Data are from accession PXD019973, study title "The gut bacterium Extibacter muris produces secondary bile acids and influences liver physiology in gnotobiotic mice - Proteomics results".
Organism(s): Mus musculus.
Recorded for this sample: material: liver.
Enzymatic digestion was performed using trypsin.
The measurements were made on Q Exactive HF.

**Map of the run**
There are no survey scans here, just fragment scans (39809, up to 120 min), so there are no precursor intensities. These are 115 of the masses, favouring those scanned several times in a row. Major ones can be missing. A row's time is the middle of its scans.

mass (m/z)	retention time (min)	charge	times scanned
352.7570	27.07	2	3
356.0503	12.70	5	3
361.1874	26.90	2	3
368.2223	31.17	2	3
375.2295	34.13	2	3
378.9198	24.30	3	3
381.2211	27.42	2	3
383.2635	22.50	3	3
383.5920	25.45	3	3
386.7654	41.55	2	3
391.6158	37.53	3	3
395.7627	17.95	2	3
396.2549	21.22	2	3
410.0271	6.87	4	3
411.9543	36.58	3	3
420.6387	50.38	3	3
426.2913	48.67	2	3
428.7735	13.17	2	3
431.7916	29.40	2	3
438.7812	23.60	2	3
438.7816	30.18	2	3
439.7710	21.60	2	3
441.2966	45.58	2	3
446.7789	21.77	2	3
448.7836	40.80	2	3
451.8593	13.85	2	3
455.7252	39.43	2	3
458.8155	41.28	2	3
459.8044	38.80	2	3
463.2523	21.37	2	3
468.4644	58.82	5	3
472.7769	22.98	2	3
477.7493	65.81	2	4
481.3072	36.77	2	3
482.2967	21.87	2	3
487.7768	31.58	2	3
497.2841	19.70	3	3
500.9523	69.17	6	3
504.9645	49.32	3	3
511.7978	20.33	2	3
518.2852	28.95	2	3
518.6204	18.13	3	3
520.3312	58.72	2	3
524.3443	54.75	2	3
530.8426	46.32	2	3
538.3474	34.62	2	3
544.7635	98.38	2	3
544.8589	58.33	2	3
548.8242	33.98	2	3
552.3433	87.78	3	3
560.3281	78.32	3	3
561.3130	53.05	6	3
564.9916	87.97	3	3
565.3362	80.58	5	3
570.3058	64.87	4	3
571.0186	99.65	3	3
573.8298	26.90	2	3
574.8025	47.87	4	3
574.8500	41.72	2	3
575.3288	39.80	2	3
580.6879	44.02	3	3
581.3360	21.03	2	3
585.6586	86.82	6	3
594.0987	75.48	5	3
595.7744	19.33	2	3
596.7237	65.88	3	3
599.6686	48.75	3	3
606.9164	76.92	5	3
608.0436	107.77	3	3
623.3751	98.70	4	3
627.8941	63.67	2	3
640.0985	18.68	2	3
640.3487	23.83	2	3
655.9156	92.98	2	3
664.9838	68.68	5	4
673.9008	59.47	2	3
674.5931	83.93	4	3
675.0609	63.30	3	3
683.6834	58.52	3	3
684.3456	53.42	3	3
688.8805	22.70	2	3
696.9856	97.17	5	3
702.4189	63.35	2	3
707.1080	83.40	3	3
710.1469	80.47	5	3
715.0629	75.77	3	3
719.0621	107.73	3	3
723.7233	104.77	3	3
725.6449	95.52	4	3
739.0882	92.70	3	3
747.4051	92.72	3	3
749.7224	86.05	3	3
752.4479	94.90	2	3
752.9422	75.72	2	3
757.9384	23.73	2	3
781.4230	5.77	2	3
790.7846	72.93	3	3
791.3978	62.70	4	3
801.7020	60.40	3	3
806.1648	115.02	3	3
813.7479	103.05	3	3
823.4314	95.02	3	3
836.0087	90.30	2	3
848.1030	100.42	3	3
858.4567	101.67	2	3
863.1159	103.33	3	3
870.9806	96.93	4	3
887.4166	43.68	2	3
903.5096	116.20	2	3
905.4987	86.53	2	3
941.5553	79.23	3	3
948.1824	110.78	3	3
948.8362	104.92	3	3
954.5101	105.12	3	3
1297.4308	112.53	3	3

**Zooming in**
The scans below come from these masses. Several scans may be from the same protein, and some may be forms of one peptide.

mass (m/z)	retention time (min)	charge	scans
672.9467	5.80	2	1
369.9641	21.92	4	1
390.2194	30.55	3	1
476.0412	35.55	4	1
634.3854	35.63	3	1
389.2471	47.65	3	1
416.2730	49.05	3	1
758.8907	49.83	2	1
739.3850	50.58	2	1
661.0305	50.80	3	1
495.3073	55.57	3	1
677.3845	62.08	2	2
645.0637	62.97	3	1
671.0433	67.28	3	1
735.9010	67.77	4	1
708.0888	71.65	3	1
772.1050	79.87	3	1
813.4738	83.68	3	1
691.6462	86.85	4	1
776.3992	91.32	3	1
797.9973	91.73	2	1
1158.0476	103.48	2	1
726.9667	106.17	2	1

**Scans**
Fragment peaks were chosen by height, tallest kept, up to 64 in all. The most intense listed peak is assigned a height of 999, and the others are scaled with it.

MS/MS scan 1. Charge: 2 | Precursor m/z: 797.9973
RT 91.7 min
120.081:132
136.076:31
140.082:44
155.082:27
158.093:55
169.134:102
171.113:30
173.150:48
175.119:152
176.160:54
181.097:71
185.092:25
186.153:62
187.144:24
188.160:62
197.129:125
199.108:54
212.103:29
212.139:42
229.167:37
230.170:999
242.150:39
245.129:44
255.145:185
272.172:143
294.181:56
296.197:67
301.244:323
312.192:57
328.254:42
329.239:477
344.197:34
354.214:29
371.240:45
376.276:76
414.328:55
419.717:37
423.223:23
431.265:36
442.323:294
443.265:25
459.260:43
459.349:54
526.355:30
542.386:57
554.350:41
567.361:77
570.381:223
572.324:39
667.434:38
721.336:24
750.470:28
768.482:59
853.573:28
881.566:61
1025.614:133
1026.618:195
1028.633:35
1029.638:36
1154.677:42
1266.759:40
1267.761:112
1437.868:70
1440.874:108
Matches:
1. (+229.16)-VLQPTIFPVVPR - near certain
Source protein: Long-chain-fatty-acid--CoA ligase 1 (Acsl1, P41216)
What each peak is: intact tag 230.17 | b1+ 329.24 | a1+ 301.24 | b2+ 442.32 | b3+ 570.38 | y2-NH3+ 255.15 | y1+ 175.12 | y2+ 272.17 | y9+ 1025.61 | imm. F 120.08 | int PV 197.13 | int PV-CO 169.13 | y5+ 567.36 | int PT-H2O 181.10 | int PVV 296.20 | b6+ 881.57 | b5+ 768.48 | int PTI 312.19 | a3+ 542.39 | int PTI-H2O 294.18 | y1-NH3+ 158.09 | a2+ 414.33 | int PT 199.11 | y3+ 371.24 | int FP 245.13 | int PTIF 459.26 | y11+ 1266.76 | int LQ 242.15 | b4+ 667.43 | b7+ isotope 1029.64 | b7+ 1028.63 | int FPV 344.20 | int PT-CO 171.11 | y3-NH3+ 354.21 | b5-H2O+ 750.47 | a6+ 853.57 | int FPVV 443.27

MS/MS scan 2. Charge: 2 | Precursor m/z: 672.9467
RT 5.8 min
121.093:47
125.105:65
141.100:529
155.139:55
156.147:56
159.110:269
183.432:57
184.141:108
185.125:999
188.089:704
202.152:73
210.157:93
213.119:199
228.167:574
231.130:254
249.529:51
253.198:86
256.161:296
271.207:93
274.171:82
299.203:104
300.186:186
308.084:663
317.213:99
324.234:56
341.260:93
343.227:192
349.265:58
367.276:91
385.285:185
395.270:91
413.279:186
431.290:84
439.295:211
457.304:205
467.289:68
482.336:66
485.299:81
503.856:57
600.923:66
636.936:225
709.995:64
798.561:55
Matches: no reliable match

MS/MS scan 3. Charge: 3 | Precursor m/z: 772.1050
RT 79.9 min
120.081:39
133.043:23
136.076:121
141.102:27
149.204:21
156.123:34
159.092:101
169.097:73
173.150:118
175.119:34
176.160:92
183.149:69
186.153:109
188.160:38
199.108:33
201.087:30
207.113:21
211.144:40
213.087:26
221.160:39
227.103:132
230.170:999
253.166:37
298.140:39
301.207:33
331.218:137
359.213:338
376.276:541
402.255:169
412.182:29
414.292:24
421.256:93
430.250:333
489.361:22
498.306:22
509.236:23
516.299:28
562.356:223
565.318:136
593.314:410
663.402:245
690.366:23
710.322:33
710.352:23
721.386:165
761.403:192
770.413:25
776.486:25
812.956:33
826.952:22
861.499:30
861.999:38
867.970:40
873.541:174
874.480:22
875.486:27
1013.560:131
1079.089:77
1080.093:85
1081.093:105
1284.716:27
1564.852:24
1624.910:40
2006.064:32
Matches:
1. (+229.16)-EAYPALRPEANPLTWK(+229.16) - near certain
Source protein: Alpha-aminoadipic semialdehyde synthase, mitochondrial (Aass, Q99K67)
What each peak is: intact tag 230.17 | y1+ 376.28 | b3+ 593.31 | b1+ 359.21 | b2+ 430.25 | y3+ 663.40 | y2+ 562.36 | b5+ 761.40 | y5+ 873.54 | a2+ 402.26 | b11++ 721.39 | a1+ 331.22 | a3+ 565.32 | int PE 227.10 | b7-NH3+ 1013.56 | imm. Y 136.08 | imm. W 159.09 | int PA 169.10 | int PL-CO 183.15 | int PL 211.14 | b14-H2O++ 867.97 | int PEA 298.14 | y13++ isotope 862.00 | int PE-CO 199.11 | int EA 201.09 | y13++ 861.50 | int PEAN 412.18 | int PA-CO 141.10 | y9+ 1284.72 | y4+ 776.49 | int PEANP 509.24 | b4+ 690.37 | b6+ 874.48

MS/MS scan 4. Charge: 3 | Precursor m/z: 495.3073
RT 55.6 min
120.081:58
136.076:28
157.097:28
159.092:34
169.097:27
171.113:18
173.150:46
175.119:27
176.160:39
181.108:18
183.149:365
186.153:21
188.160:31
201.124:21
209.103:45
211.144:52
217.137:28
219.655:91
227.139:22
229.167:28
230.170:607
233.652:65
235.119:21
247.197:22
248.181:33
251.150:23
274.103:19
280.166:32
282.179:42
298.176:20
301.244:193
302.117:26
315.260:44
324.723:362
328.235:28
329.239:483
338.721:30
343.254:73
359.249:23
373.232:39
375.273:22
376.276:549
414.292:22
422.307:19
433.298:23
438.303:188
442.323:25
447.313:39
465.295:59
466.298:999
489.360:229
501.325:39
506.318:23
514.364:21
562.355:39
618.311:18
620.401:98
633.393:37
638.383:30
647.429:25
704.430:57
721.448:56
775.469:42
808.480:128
Matches:
1. (+229.16)-VHPISTMIK(+229.16) - near certain
Source protein: L-lactate dehydrogenase A chain (Ldha, P06151)
What each peak is: b2+ 466.30 | intact tag 230.17 | y1+ 376.28 | b1+ 329.24 | int PI-CO 183.15 | y2+ 489.36 | a1+ 301.24 | a2+ 438.30 | y5+ 808.48 | y3+ 620.40 | b2++ 233.65 | y4+ 721.45 | int PI 211.14 | b3++ 282.18 | b5-H2O++ 373.23 | int PIS-H2O 280.17 | b4++ 338.72 | y1-NH3+ 359.25 | int HP 235.12 | int IS 201.12 | int PIS 298.18

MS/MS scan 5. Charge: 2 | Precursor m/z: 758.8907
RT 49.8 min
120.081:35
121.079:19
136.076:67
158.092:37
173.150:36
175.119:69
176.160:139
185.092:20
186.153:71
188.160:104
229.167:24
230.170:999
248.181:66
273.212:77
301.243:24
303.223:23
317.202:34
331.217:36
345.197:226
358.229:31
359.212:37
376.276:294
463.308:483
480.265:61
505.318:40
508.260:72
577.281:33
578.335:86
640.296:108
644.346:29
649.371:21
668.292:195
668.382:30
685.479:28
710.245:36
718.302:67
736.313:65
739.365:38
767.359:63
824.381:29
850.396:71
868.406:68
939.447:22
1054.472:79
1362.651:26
Matches:
1. (+229.16)-DYC(+57.02)VTAN(+0.98)SK(+229.16) - near certain
Source protein: L-lactate dehydrogenase A chain (Ldha, P06151)
What each peak is: intact tag 230.17 | y2+ 463.31 | y1+ 376.28 | b1+ 345.20 | b3+ 668.29 | a3+ 640.30 | y3+ 578.34 | b7+ 1054.47 | b2+ 508.26 | b5-H2O+ 850.40 | b5+ 868.41 | imm. Y 136.08 | b4+ 767.36 | a2+ 480.27 | a4+ 739.37 | a1+ 317.20 | b6+ 939.45 | y4+ 649.37

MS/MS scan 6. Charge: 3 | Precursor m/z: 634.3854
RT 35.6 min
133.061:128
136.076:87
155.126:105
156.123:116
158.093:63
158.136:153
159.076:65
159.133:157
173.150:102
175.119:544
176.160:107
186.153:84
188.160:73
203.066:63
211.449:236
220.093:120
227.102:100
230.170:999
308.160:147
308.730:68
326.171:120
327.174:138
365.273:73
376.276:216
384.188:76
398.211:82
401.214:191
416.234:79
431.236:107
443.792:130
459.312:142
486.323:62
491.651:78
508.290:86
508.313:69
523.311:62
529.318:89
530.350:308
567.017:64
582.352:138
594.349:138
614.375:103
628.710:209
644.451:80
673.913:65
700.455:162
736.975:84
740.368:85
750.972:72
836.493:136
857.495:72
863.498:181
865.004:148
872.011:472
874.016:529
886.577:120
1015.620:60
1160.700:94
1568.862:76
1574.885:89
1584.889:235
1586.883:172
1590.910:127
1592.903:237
Matches:
1. (+229.16)-GK(+229.16)LEEQK(+229.16)PER - near certain
Source protein: Translationally-controlled tumor protein (Tpt1, P63028)
What each peak is: intact tag 230.17 | y1+ 175.12 | p-NH3+++ 628.71 | y3+ 401.21 | b4++ 443.79 | b4+ 886.58 | y6++ 508.29 | b2+ 644.45 | y3-NH3+ 384.19 | b7++ 750.97 | b5++ 508.31 | y1-NH3+ 158.09 | b5+ 1015.62

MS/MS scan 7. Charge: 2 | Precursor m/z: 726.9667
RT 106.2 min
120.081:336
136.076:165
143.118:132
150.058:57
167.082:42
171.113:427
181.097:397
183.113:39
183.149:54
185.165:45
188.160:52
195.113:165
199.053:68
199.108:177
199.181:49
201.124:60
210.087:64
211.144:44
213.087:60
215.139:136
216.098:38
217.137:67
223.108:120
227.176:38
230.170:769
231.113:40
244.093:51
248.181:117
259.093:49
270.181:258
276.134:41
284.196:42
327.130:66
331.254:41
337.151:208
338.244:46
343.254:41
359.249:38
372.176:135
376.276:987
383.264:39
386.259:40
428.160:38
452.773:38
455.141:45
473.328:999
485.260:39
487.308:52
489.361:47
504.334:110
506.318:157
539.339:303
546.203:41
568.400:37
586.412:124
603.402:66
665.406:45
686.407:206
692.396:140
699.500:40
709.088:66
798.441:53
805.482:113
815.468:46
Matches:
1. GIVLLEELLPK(+229.16) - near certain
Source protein: Mitochondrial fission 1 protein (Fis1, Q9CQ92)
What each peak is: y2+ 473.33 | y1+ 376.28 | intact tag 230.17 | b2+ 171.11 | b3+ 270.18 | int LEE 372.18 | a2+ 143.12 | y3+ 586.41 | y4+ 699.50 | b4+ 383.26 | int LLEE 485.26 | y1-NH3+ 359.25 | y3-H2O+ 568.40

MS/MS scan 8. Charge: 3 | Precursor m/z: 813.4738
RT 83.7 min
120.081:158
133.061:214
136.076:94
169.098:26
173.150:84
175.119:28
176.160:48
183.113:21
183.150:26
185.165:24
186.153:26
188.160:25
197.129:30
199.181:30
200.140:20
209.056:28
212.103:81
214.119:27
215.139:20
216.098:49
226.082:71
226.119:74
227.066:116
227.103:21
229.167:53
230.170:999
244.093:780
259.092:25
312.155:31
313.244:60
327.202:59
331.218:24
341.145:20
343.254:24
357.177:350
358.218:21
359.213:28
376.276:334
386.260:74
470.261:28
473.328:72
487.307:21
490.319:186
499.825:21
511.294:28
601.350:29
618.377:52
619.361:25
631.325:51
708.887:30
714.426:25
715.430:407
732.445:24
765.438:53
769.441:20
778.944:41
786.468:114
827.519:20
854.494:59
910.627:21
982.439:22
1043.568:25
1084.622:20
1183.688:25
Matches:
1. DQLIVNLLK(+229.16)EEQAPQNK(+229.16) - near certain
Source protein: L-lactate dehydrogenase A chain (Ldha, P06151)
What each peak is: intact tag 230.17 | b2+ 244.09 | y4+ 715.43 | b3+ 357.18 | y1+ 376.28 | y2+ 490.32 | b2-NH3+ 227.07 | y5+ 786.47 | int PQ 226.12 | b2-H2O+ 226.08 | int IVN 327.20 | y9++ 765.44 | y3+ 618.38 | a2+ 216.10 | y3-NH3+ 601.35 | b4+ 470.26 | int VN 214.12 | int AP 169.10 | y7+ 1043.57 | int EE 259.09 | y15+++ 732.45 | int K(+229.16)E 487.31 | y4++ 358.22 | y5-NH3+ 769.44

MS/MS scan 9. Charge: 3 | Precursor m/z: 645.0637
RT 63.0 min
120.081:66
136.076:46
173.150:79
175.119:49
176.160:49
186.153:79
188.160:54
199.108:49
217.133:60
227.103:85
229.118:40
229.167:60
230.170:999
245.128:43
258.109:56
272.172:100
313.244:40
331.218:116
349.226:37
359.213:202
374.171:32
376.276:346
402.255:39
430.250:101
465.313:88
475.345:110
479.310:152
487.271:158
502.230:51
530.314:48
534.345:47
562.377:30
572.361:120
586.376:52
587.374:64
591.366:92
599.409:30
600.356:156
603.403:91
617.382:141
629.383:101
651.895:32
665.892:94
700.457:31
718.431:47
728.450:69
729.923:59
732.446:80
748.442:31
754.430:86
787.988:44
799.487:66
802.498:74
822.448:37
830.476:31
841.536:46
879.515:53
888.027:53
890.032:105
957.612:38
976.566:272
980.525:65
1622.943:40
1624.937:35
Matches:
1. (+229.16)-EAGLK(+229.16)PFEQVK(+229.16) - near certain
Source protein: Long-chain-fatty-acid--CoA ligase 1 (Acsl1, P41216)
What each peak is: intact tag 230.17 | y1+ 376.28 | y6+ 976.57 | b1+ 359.21 | b3+ 487.27 | b4+ 600.36 | b5++ 479.31 | a4+ 572.36 | a1+ 331.22 | y2+ 475.35 | b2+ 430.25 | b8++ 665.89 | y3+ 603.40 | y4+ 732.45 | imm. F 120.08 | b9++ 729.92 | y5+ 879.52 | y3-NH3+ 586.38 | int PFEQ 502.23 | y10++ 787.99 | a2+ 402.26 | b5+ 957.61 | int PFE 374.17 | int AGLK(+229.16) 599.41

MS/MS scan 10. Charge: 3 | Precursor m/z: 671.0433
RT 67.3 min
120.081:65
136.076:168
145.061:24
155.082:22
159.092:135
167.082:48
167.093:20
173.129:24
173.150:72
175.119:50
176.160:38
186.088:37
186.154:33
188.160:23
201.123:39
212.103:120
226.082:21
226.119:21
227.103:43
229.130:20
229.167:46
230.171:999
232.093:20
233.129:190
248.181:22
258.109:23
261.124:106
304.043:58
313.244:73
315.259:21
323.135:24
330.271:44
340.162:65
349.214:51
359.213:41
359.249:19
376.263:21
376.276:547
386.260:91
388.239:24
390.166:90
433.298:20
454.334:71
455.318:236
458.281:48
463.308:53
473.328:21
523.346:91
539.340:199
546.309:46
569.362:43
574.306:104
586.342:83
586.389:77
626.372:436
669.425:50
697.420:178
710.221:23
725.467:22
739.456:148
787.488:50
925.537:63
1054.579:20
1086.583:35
Matches:
1. K(+229.16)PNQPYEWISYK(+229.16) - near certain
Source protein: Long-chain-fatty-acid--CoA ligase 1 (Acsl1, P41216)
What each peak is: intact tag 230.17 | y1+ 376.28 | y3+ 626.37 | b2+ 455.32 | y2+ 539.34 | int PY-CO 233.13 | b4+ 697.42 | imm. Y 136.08 | y4+ 739.46 | imm. W 159.09 | int PN 212.10 | int PY 261.12 | int PYE 390.17 | int PNQ 340.16 | y5+ 925.54 | b4++ 349.21 | a4+ 669.43 | a1+ 330.27 | b3+ 569.36 | int IS 201.12 | b7+ 1086.58 | int IS-CO 173.13 | int QP 226.12 | y6+ 1054.58 | y1-NH3+ 359.25

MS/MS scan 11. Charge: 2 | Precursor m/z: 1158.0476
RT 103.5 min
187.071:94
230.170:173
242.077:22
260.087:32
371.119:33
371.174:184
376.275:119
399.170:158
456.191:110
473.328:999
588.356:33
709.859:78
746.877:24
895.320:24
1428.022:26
Matches:
1. (+229.16)-NGWMYWTDWEEDPK(+229.16) - toss-up
Source protein: Prolow-density lipoprotein receptor-related protein 1 (Lrp1, Q91ZX7), if the peptide is right
What each peak is: y2+ 473.33 | intact tag 230.17 | y1+ 376.28 | y3+ 588.36

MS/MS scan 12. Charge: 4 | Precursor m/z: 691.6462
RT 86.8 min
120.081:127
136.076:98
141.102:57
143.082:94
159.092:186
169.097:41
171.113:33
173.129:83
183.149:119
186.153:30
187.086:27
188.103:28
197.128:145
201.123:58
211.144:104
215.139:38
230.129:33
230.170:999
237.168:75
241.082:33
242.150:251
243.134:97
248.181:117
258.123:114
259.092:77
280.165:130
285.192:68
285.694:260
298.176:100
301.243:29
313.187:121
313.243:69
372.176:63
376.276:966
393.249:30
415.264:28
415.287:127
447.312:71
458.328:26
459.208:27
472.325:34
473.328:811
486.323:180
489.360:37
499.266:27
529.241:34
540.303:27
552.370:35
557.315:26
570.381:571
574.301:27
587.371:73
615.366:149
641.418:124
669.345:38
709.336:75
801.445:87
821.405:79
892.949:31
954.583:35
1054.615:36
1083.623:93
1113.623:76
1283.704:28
Matches:
1. AAVAWEAGK(+229.16)PLSIEEIEVAPPK(+229.16) - very likely
Source protein: Alcohol dehydrogenase class-3 (Adh5, P28474)
What each peak is: intact tag 230.17 | y1+ 376.28 | y2+ 473.33 | y3+ 570.38 | y3++ 285.69 | b3+ 242.15 | imm. W 159.09 | int AGK(+229.16) 486.32 | int EAGK(+229.16) 615.37 | int PLS-H2O 280.17 | int GK(+229.16) 415.29 | y4+ 641.42 | b4+ 313.19 | int PL-CO 183.15 | int AW 258.12 | int PL 211.14 | int PLS 298.18 | int IE 243.13 | b2+ 143.08 | int LS-CO 173.13 | int EE 259.09 | b9+ 1113.62 | y2++ 237.17 | a4+ 285.19 | int IEE 372.18 | int LS 201.12 | int AP-CO 141.10 | int AP 169.10 | int PLSIEE 669.35 | int IE-CO 215.14 | y3-H2O+ 552.37 | int EE-H2O 241.08 | int AW-CO 230.13 | int AV 171.11 | int PLSIE 540.30 | b5+ 499.27 | int SIEE 459.21 | b9++ 557.32

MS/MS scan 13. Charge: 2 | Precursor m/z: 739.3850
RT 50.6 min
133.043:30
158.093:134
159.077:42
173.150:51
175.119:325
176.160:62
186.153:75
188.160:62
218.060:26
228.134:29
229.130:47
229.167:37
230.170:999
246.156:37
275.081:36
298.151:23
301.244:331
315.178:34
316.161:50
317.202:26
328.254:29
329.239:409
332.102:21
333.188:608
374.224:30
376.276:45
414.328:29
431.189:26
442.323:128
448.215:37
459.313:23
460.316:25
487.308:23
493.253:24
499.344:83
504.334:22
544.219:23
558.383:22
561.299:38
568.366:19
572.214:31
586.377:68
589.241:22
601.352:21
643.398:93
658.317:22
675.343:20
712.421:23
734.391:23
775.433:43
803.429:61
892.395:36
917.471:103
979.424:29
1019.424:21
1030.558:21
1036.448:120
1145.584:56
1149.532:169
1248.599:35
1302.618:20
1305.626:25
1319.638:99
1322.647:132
Matches:
1. (+229.16)-VIGSGC(+57.02)NLDSAR - near certain
Source protein: L-lactate dehydrogenase A chain (Ldha, P06151) (or a close relative)
What each peak is: intact tag 230.17 | y3+ 333.19 | b1+ 329.24 | a1+ 301.24 | y1+ 175.12 | y11+ 1149.53 | y1-NH3+ 158.09 | b2+ 442.32 | y10+ 1036.45 | b7+ 917.47 | b5+ 643.40 | b3+ 499.34 | b4+ 586.38 | b6+ 803.43 | b9+ 1145.58 | y3-NH3+ 316.16 | y2-NH3+ 229.13 | a6+ 775.43 | int SA 159.08 | y5+ 561.30 | y2+ 246.16 | y4+ 448.22 | y8+ 892.40 | int C(+57.02)N 275.08 | y3-H2O+ 315.18 | imm. C(cam) 133.04 | int NL 228.13 | a2+ 414.33 | y9+ 979.42 | int GC(+57.02) 218.06 | y4-NH3+ 431.19 | a4+ 558.38 | y6-NH3+ 658.32 | y10-NH3+ 1019.42 | int GC(+57.02)N 332.10 | b8+ 1030.56 | y6+ 675.34 | b4-H2O+ 568.37

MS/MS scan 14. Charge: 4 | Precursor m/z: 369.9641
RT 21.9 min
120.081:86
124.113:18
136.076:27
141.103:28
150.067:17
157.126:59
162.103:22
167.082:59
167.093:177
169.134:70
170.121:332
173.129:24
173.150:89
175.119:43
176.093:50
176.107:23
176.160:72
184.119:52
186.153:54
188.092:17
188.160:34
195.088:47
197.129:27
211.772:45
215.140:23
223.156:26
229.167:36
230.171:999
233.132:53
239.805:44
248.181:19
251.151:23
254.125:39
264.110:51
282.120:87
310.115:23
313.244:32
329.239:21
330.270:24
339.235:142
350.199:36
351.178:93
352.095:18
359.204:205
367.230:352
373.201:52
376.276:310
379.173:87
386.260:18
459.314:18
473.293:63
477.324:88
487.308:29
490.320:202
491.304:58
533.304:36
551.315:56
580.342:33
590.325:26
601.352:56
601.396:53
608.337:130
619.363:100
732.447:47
Matches:
1. (+229.16)-HPSGHLENK(+229.16) - near certain
Source protein: Alpha-aminoadipic semialdehyde synthase, mitochondrial (Aass, Q99K67)
What each peak is: intact tag 230.17 | b1+ 367.23 | y1+ 376.28 | y2+ 490.32 | a1+ 339.24 | b4+ 608.34 | y3+ 619.36 | int PSGH 379.17 | int SGH 282.12 | y2-NH3+ 473.29 | y3-H2O+ 601.35 | b3+ 551.32 | b5++ 373.20 | b1++ 184.12 | int SGH-H2O 264.11 | y4+ 732.45 | b3-H2O+ 533.30 | a4+ 580.34 | b4-H2O+ 590.33

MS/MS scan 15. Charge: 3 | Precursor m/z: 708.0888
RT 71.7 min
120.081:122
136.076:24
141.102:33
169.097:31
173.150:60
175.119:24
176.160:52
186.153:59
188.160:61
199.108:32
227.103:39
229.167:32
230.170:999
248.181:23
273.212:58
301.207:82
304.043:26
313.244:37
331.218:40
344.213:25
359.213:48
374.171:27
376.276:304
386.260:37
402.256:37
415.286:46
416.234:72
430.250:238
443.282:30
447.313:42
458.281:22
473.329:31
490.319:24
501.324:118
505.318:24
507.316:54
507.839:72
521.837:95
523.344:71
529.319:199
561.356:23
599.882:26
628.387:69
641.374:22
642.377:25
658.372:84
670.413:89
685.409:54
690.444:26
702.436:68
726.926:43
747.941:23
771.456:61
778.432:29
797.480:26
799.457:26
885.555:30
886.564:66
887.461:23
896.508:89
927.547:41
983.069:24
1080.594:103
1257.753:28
Matches:
1. (+229.16)-AEVVGK(+229.16)PSPEFFK(+229.16) - near certain
Source protein: Phospholysine phosphohistidine inorganic pyrophosphate phosphatase (Lhpp, Q9D7I5)
What each peak is: intact tag 230.17 | y1+ 376.28 | b2+ 430.25 | b3+ 529.32 | imm. F 120.08 | a3+ 501.32 | y7+ 1080.59 | b6++ 521.84 | y3+ 670.41 | y5+ 896.51 | b1+ 301.21 | y2+ 523.34 | b4+ 628.39 | a1+ 273.21 | b5+ 685.41 | int GK(+229.16) 415.29 | b10++ 726.93 | int PE 227.10 | a2+ 402.26 | int PE-CO 199.11 | int PEF 374.17 | y4+ 799.46 | y10++ 797.48 | b7-H2O++ 561.36 | y9++ 747.94

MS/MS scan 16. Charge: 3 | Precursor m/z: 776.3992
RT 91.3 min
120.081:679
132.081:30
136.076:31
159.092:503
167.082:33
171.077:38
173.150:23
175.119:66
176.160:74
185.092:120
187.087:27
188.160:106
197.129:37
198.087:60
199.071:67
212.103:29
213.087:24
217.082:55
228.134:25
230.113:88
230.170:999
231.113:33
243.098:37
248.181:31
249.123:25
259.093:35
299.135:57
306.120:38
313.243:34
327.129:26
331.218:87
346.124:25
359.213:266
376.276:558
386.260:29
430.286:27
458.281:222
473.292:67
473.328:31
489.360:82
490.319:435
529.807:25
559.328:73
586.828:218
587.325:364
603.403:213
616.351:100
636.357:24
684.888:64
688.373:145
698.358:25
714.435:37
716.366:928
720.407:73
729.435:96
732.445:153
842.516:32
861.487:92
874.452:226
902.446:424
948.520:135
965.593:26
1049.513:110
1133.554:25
Matches:
1. (+229.16)-EVEEWFTTQSEELNK(+229.16) - near certain
Source protein: Keratin, type I cuticular Ha4 (Krt34, Q9D646) (or a close relative), a common contaminant
What each peak is: intact tag 230.17 | b4+ 716.37 | imm. F 120.08 | y1+ 376.28 | imm. W 159.09 | y2+ 490.32 | b5+ 902.45 | b3+ 587.33 | b1+ 359.21 | a5+ 874.45 | b2+ 458.28 | y3+ 603.40 | y4+ 732.45 | a4+ 688.37 | y6+ 948.52 | b6+ 1049.51 | y5+ 861.49 | int TQ 230.11 | a1+ 331.22 | a3+ 559.33 | y2-NH3+ 473.29 | int SE-H2O 199.07 | int SE 217.08 | y4-H2O+ 714.44 | int EE 259.09 | int FT-H2O 231.11 | int TQ-H2O 212.10 | a2+ 430.29 | int FT 249.12 | int LN 228.13 | b4-H2O+ 698.36 | int SEE 346.12

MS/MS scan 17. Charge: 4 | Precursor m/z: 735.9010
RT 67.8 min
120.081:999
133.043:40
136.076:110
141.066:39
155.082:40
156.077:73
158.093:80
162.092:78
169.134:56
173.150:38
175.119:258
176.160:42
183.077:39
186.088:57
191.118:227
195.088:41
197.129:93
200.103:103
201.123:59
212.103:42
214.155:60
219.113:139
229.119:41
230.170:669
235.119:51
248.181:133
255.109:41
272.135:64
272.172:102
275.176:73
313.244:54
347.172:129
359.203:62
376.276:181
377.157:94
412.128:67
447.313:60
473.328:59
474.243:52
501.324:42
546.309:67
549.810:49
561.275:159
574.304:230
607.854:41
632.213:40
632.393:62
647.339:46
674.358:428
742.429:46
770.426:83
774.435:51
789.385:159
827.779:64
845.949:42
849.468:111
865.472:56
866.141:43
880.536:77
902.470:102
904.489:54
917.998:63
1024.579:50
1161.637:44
Matches:
1. FAQLC(+57.02)EK(+229.16)HGILRENIIDLSNANR - near certain
Source protein: Major urinary protein 1 (Mup1, P11588)
What each peak is: imm. F 120.08 | intact tag 230.17 | y6+ 674.36 | y1+ 175.12 | a2+ 191.12 | y5+ 561.28 | y7+ 789.39 | b2+ 219.11 | b3+ 347.17 | y15++ 849.47 | int AQ 200.10 | y8+ 902.47 | y1-NH3+ 158.09 | y19+++ 827.78 | y2-NH3+ 272.14 | y16++ 918.00 | int LS 201.12 | int NA 186.09 | y20+++ 865.47 | y4+ 474.24 | y18+++ 774.44 | int C(+57.02)EK(+229.16) 647.34 | int ID 229.12 | int HG 195.09 | imm. C(cam) 133.04

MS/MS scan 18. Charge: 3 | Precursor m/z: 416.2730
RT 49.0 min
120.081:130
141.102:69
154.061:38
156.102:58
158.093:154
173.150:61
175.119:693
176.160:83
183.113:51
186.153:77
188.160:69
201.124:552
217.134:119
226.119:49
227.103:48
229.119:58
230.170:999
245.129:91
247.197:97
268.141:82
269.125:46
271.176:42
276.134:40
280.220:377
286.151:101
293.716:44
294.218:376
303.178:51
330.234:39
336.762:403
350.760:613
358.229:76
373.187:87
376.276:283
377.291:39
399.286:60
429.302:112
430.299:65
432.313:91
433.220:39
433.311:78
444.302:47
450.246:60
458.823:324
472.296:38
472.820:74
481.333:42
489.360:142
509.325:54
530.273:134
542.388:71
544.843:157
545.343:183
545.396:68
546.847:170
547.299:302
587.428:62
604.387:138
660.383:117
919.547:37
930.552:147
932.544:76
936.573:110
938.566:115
Matches:
1. (+229.16)-K(+229.16)IAAMVR - likely
Source protein: Dynein axonemal heavy chain 11 (Dnah11, E9Q7N9), if the peptide is right
What each peak is: intact tag 230.17 | y1+ 175.12 | b2++ 350.76 | b1++ 294.22 | y5+ 547.30 | y1-NH3+ 158.09 | y5-NH3+ 530.27 | y6+ 660.38 | b1+ 587.43

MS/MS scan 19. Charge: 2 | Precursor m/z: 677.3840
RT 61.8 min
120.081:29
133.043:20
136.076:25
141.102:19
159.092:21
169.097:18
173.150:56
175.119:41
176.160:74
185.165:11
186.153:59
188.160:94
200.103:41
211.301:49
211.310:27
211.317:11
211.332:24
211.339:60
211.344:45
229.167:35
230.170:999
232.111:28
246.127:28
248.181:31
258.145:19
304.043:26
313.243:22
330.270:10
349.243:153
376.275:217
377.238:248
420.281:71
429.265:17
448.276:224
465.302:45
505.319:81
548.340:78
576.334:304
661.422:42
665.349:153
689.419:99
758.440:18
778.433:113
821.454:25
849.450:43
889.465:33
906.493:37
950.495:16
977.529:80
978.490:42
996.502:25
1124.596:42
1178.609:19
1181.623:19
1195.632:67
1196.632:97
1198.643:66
Matches:
1. (+229.16)-FAQLC(+57.02)EK(+229.16) - near certain
Source protein: Major urinary protein 1 (Mup1, P11588)
What each peak is: intact tag 230.17 | b3+ 576.33 | b1+ 377.24 | b2+ 448.28 | y1+ 376.28 | a1+ 349.24 | y3+ 665.35 | y4+ 778.43 | b4+ 689.42 | y2+ 505.32 | y6+ 977.53 | a3+ 548.34 | a2+ 420.28 | b5+ 849.45 | b6+ 978.49 | a4+ 661.42 | int AQ 200.10 | y5+ 906.49 | y5-NH3+ 889.47 | imm. F 120.08 | a5+ 821.45 | imm. C(cam) 133.04 | a6+ 950.50

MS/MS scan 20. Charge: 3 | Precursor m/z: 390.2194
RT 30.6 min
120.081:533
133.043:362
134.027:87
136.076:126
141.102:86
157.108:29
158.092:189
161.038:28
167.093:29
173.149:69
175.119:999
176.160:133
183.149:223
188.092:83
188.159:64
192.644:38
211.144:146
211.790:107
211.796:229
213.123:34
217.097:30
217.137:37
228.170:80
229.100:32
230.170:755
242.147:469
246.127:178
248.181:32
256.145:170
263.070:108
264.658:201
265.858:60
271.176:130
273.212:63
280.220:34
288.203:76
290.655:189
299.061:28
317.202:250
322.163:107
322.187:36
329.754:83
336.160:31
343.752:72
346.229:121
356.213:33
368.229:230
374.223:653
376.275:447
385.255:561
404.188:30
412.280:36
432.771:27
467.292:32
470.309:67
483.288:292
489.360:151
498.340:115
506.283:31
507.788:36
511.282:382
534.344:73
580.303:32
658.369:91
Matches:
1. (+229.16)-SGHC(+57.02)IPLR - near certain
Source protein: Prolow-density lipoprotein receptor-related protein 1 (Lrp1, Q91ZX7)
What each peak is: y1+ 175.12 | intact tag 230.17 | b2+ 374.22 | y3+ 385.26 | b3+ 511.28 | imm. C(cam) 133.04 | a3+ 483.29 | b1+ 317.20 | y3-NH3+ 368.23 | int IP-CO 183.15 | y1-NH3+ 158.09 | b3++ 256.15 | int IP 211.14 | y2-NH3+ 271.18 | a2+ 346.23 | y4+ 498.34 | y5+ 658.37 | y2+ 288.20 | b2-H2O+ 356.21 | b4++ 336.16 | y1-H2O+ 157.11

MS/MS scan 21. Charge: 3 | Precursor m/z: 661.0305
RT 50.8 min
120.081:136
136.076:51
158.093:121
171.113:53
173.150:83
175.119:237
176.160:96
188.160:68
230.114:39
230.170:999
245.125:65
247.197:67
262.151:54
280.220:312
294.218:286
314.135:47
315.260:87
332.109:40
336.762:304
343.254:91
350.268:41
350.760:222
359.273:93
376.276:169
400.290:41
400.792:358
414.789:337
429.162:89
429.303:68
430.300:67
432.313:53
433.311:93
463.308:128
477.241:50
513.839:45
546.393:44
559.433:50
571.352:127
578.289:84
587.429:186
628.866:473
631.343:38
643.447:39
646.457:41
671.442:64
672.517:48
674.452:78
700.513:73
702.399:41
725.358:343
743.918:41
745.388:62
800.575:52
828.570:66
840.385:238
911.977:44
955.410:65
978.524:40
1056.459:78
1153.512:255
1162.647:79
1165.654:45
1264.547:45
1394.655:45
Matches:
1. (+229.16)-K(+229.16)LQPTDDFTQSSR - near certain
Source protein: Phenazine biosynthesis-like domain-containing protein 2 (Pbld2, Q9CXN7)
What each peak is: intact tag 230.17 | b7++ 628.87 | y6+ 725.36 | b3++ 414.79 | b1++ 294.22 | y10+ 1153.51 | y7+ 840.39 | y1+ 175.12 | b2++ 350.76 | b1+ 587.43 | imm. F 120.08 | b6++ 571.35 | y1-NH3+ 158.09 | int PTDD 429.16 | y5+ 578.29 | y9+ 1056.46 | b2+ 700.51 | b3+ 828.57 | y2-NH3+ 245.13 | y8+ 955.41 | y2+ 262.15 | a3+ 800.58 | y4+ 477.24 | a1+ 559.43 | a2+ 672.52 | int PTD 314.14 | y11-NH3+ 1264.55 | b5++ 513.84 | y12+ 1394.66 | b8++ 702.40 | b9-H2O++ 743.92 | int TDD 332.11 | int TQ 230.11

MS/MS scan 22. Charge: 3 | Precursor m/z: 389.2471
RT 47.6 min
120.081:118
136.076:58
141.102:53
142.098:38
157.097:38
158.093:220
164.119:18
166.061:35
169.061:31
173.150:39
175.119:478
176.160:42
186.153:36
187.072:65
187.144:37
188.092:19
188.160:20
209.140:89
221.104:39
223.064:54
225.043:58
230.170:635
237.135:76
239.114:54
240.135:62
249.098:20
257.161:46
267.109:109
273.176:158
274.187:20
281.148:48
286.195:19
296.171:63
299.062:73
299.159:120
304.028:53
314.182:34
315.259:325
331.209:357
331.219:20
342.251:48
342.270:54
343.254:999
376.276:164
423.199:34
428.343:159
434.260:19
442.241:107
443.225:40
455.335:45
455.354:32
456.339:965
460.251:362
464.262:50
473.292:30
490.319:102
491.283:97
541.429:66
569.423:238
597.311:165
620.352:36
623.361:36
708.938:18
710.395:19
Matches:
1. (+229.16)-LLIHEGVR - near certain
Source protein: Phospholysine phosphohistidine inorganic pyrophosphate phosphatase (Lhpp, Q9D7I5)
What each peak is: b1+ 343.25 | b2+ 456.34 | intact tag 230.17 | y1+ 175.12 | y4+ 460.25 | y3+ 331.21 | a1+ 315.26 | b3+ 569.42 | y1-NH3+ 158.09 | y5+ 597.31 | a2+ 428.34 | y5++ 299.16 | int HE 267.11 | y4-H2O+ 442.24 | a3+ 541.43 | int EG 187.07 | int HE-CO 239.11 | y2-NH3+ 257.16 | y4-NH3+ 443.23 | int GV 157.10 | y3-NH3+ 314.18 | int HEGV 423.20 | int EG-H2O 169.06 | y2+ 274.19 | int HE-H2O 249.10 | y6+ 710.40

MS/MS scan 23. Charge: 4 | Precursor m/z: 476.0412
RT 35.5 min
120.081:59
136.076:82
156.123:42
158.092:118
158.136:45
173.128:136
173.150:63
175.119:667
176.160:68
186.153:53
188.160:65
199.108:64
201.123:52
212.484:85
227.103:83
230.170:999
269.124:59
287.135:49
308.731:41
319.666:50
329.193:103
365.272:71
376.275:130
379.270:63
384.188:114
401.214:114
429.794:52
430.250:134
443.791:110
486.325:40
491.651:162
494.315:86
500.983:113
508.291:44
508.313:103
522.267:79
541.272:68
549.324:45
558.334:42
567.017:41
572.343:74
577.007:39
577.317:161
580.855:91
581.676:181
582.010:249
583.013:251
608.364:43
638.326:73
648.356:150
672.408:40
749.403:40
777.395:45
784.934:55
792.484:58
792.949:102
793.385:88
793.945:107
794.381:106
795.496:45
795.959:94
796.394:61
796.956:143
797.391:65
The same neutral mass as scan 6, at another charge and at about the same time. The peaks in common include that scan's b4++, b5++, y1+, y3+ and y6++.
Matches:
1. (+229.16)-GK(+229.16)LEEQK(+229.16)PER - near certain
Source protein: Translationally-controlled tumor protein (Tpt1, P63028)
What each peak is: intact tag 230.17 | y1+ 175.12 | y1-NH3+ 158.09 | y3+ 401.21 | y3-NH3+ 384.19 | b7+++ 500.98 | b4++ 443.79 | b5++ 508.31 | b6++ 572.34 | b3++ 379.27 | y2-NH3+ 287.14 | y6++ 508.29

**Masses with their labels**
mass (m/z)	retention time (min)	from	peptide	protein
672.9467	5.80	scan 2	no label	-
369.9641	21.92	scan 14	(+229.16)-HPSGHLENK(+229.16)	Aass
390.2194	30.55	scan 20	(+229.16)-SGHC(+57.02)IPLR	Lrp1
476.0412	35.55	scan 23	(+229.16)-GK(+229.16)LEEQK(+229.16)PER	Tpt1
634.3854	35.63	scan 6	(+229.16)-GK(+229.16)LEEQK(+229.16)PER	Tpt1
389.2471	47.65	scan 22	(+229.16)-LLIHEGVR	Lhpp
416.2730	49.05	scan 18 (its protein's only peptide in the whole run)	(+229.16)-K(+229.16)IAAMVR (uncertain)	Dnah11, if the peptide is right (rests on one peptide)
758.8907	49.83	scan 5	(+229.16)-DYC(+57.02)VTAN(+0.98)SK(+229.16)	Ldha
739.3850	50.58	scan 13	(+229.16)-VIGSGC(+57.02)NLDSAR	Ldha (or a close relative)
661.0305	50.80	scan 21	(+229.16)-K(+229.16)LQPTDDFTQSSR	Pbld2
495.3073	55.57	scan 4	(+229.16)-VHPISTMIK(+229.16)	Ldha
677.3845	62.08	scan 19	(+229.16)-FAQLC(+57.02)EK(+229.16)	Mup1
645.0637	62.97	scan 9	(+229.16)-EAGLK(+229.16)PFEQVK(+229.16)	Acsl1
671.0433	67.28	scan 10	K(+229.16)PNQPYEWISYK(+229.16)	Acsl1
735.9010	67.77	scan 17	FAQLC(+57.02)EK(+229.16)HGILRENIIDLSNANR	Mup1
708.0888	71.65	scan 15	(+229.16)-AEVVGK(+229.16)PSPEFFK(+229.16)	Lhpp
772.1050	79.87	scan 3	(+229.16)-EAYPALRPEANPLTWK(+229.16)	Aass
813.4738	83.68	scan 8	DQLIVNLLK(+229.16)EEQAPQNK(+229.16)	Ldha
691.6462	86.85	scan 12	AAVAWEAGK(+229.16)PLSIEEIEVAPPK(+229.16)	Adh5
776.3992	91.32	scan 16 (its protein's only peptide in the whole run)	(+229.16)-EVEEWFTTQSEELNK(+229.16)	Krt34 (or a close relative), a contaminant (rests on one peptide)
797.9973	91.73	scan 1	(+229.16)-VLQPTIFPVVPR	Acsl1
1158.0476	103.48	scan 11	(+229.16)-NGWMYWTDWEEDPK(+229.16) (uncertain)	Lrp1, if the peptide is right
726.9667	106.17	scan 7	GIVLLEELLPK(+229.16)	Fis1

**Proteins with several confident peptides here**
- Scans 1, 9 and 10: 3 peptides of Long-chain-fatty-acid--CoA ligase 1 (Acsl1, P41216). These scans cover residues 114-125, 358-369 and 645-655 of its 699 residues.
- Scans 3 and 14: 2 peptides of Alpha-aminoadipic semialdehyde synthase, mitochondrial (Aass, Q99K67). These scans cover residues 746-761 and 846-854 of its 926 residues.
- Scans 4, 5, 8 and 13: 4 peptides of L-lactate dehydrogenase A chain (Ldha, P06151). These scans cover residues 6-22, 82-90, 158-169 and 270-278 of its 332 residues. 1 of the peptides could also come from a close relative.
- Scans 15 and 22: 2 peptides of Phospholysine phosphohistidine inorganic pyrophosphate phosphatase (Lhpp, Q9D7I5). These scans cover residues 100-107 and 184-196 of its 270 residues.
- Scans 17 and 19: 2 peptides of Major urinary protein 1 (Mup1, P11588). These scans cover residues 152-174 of its 180 residues.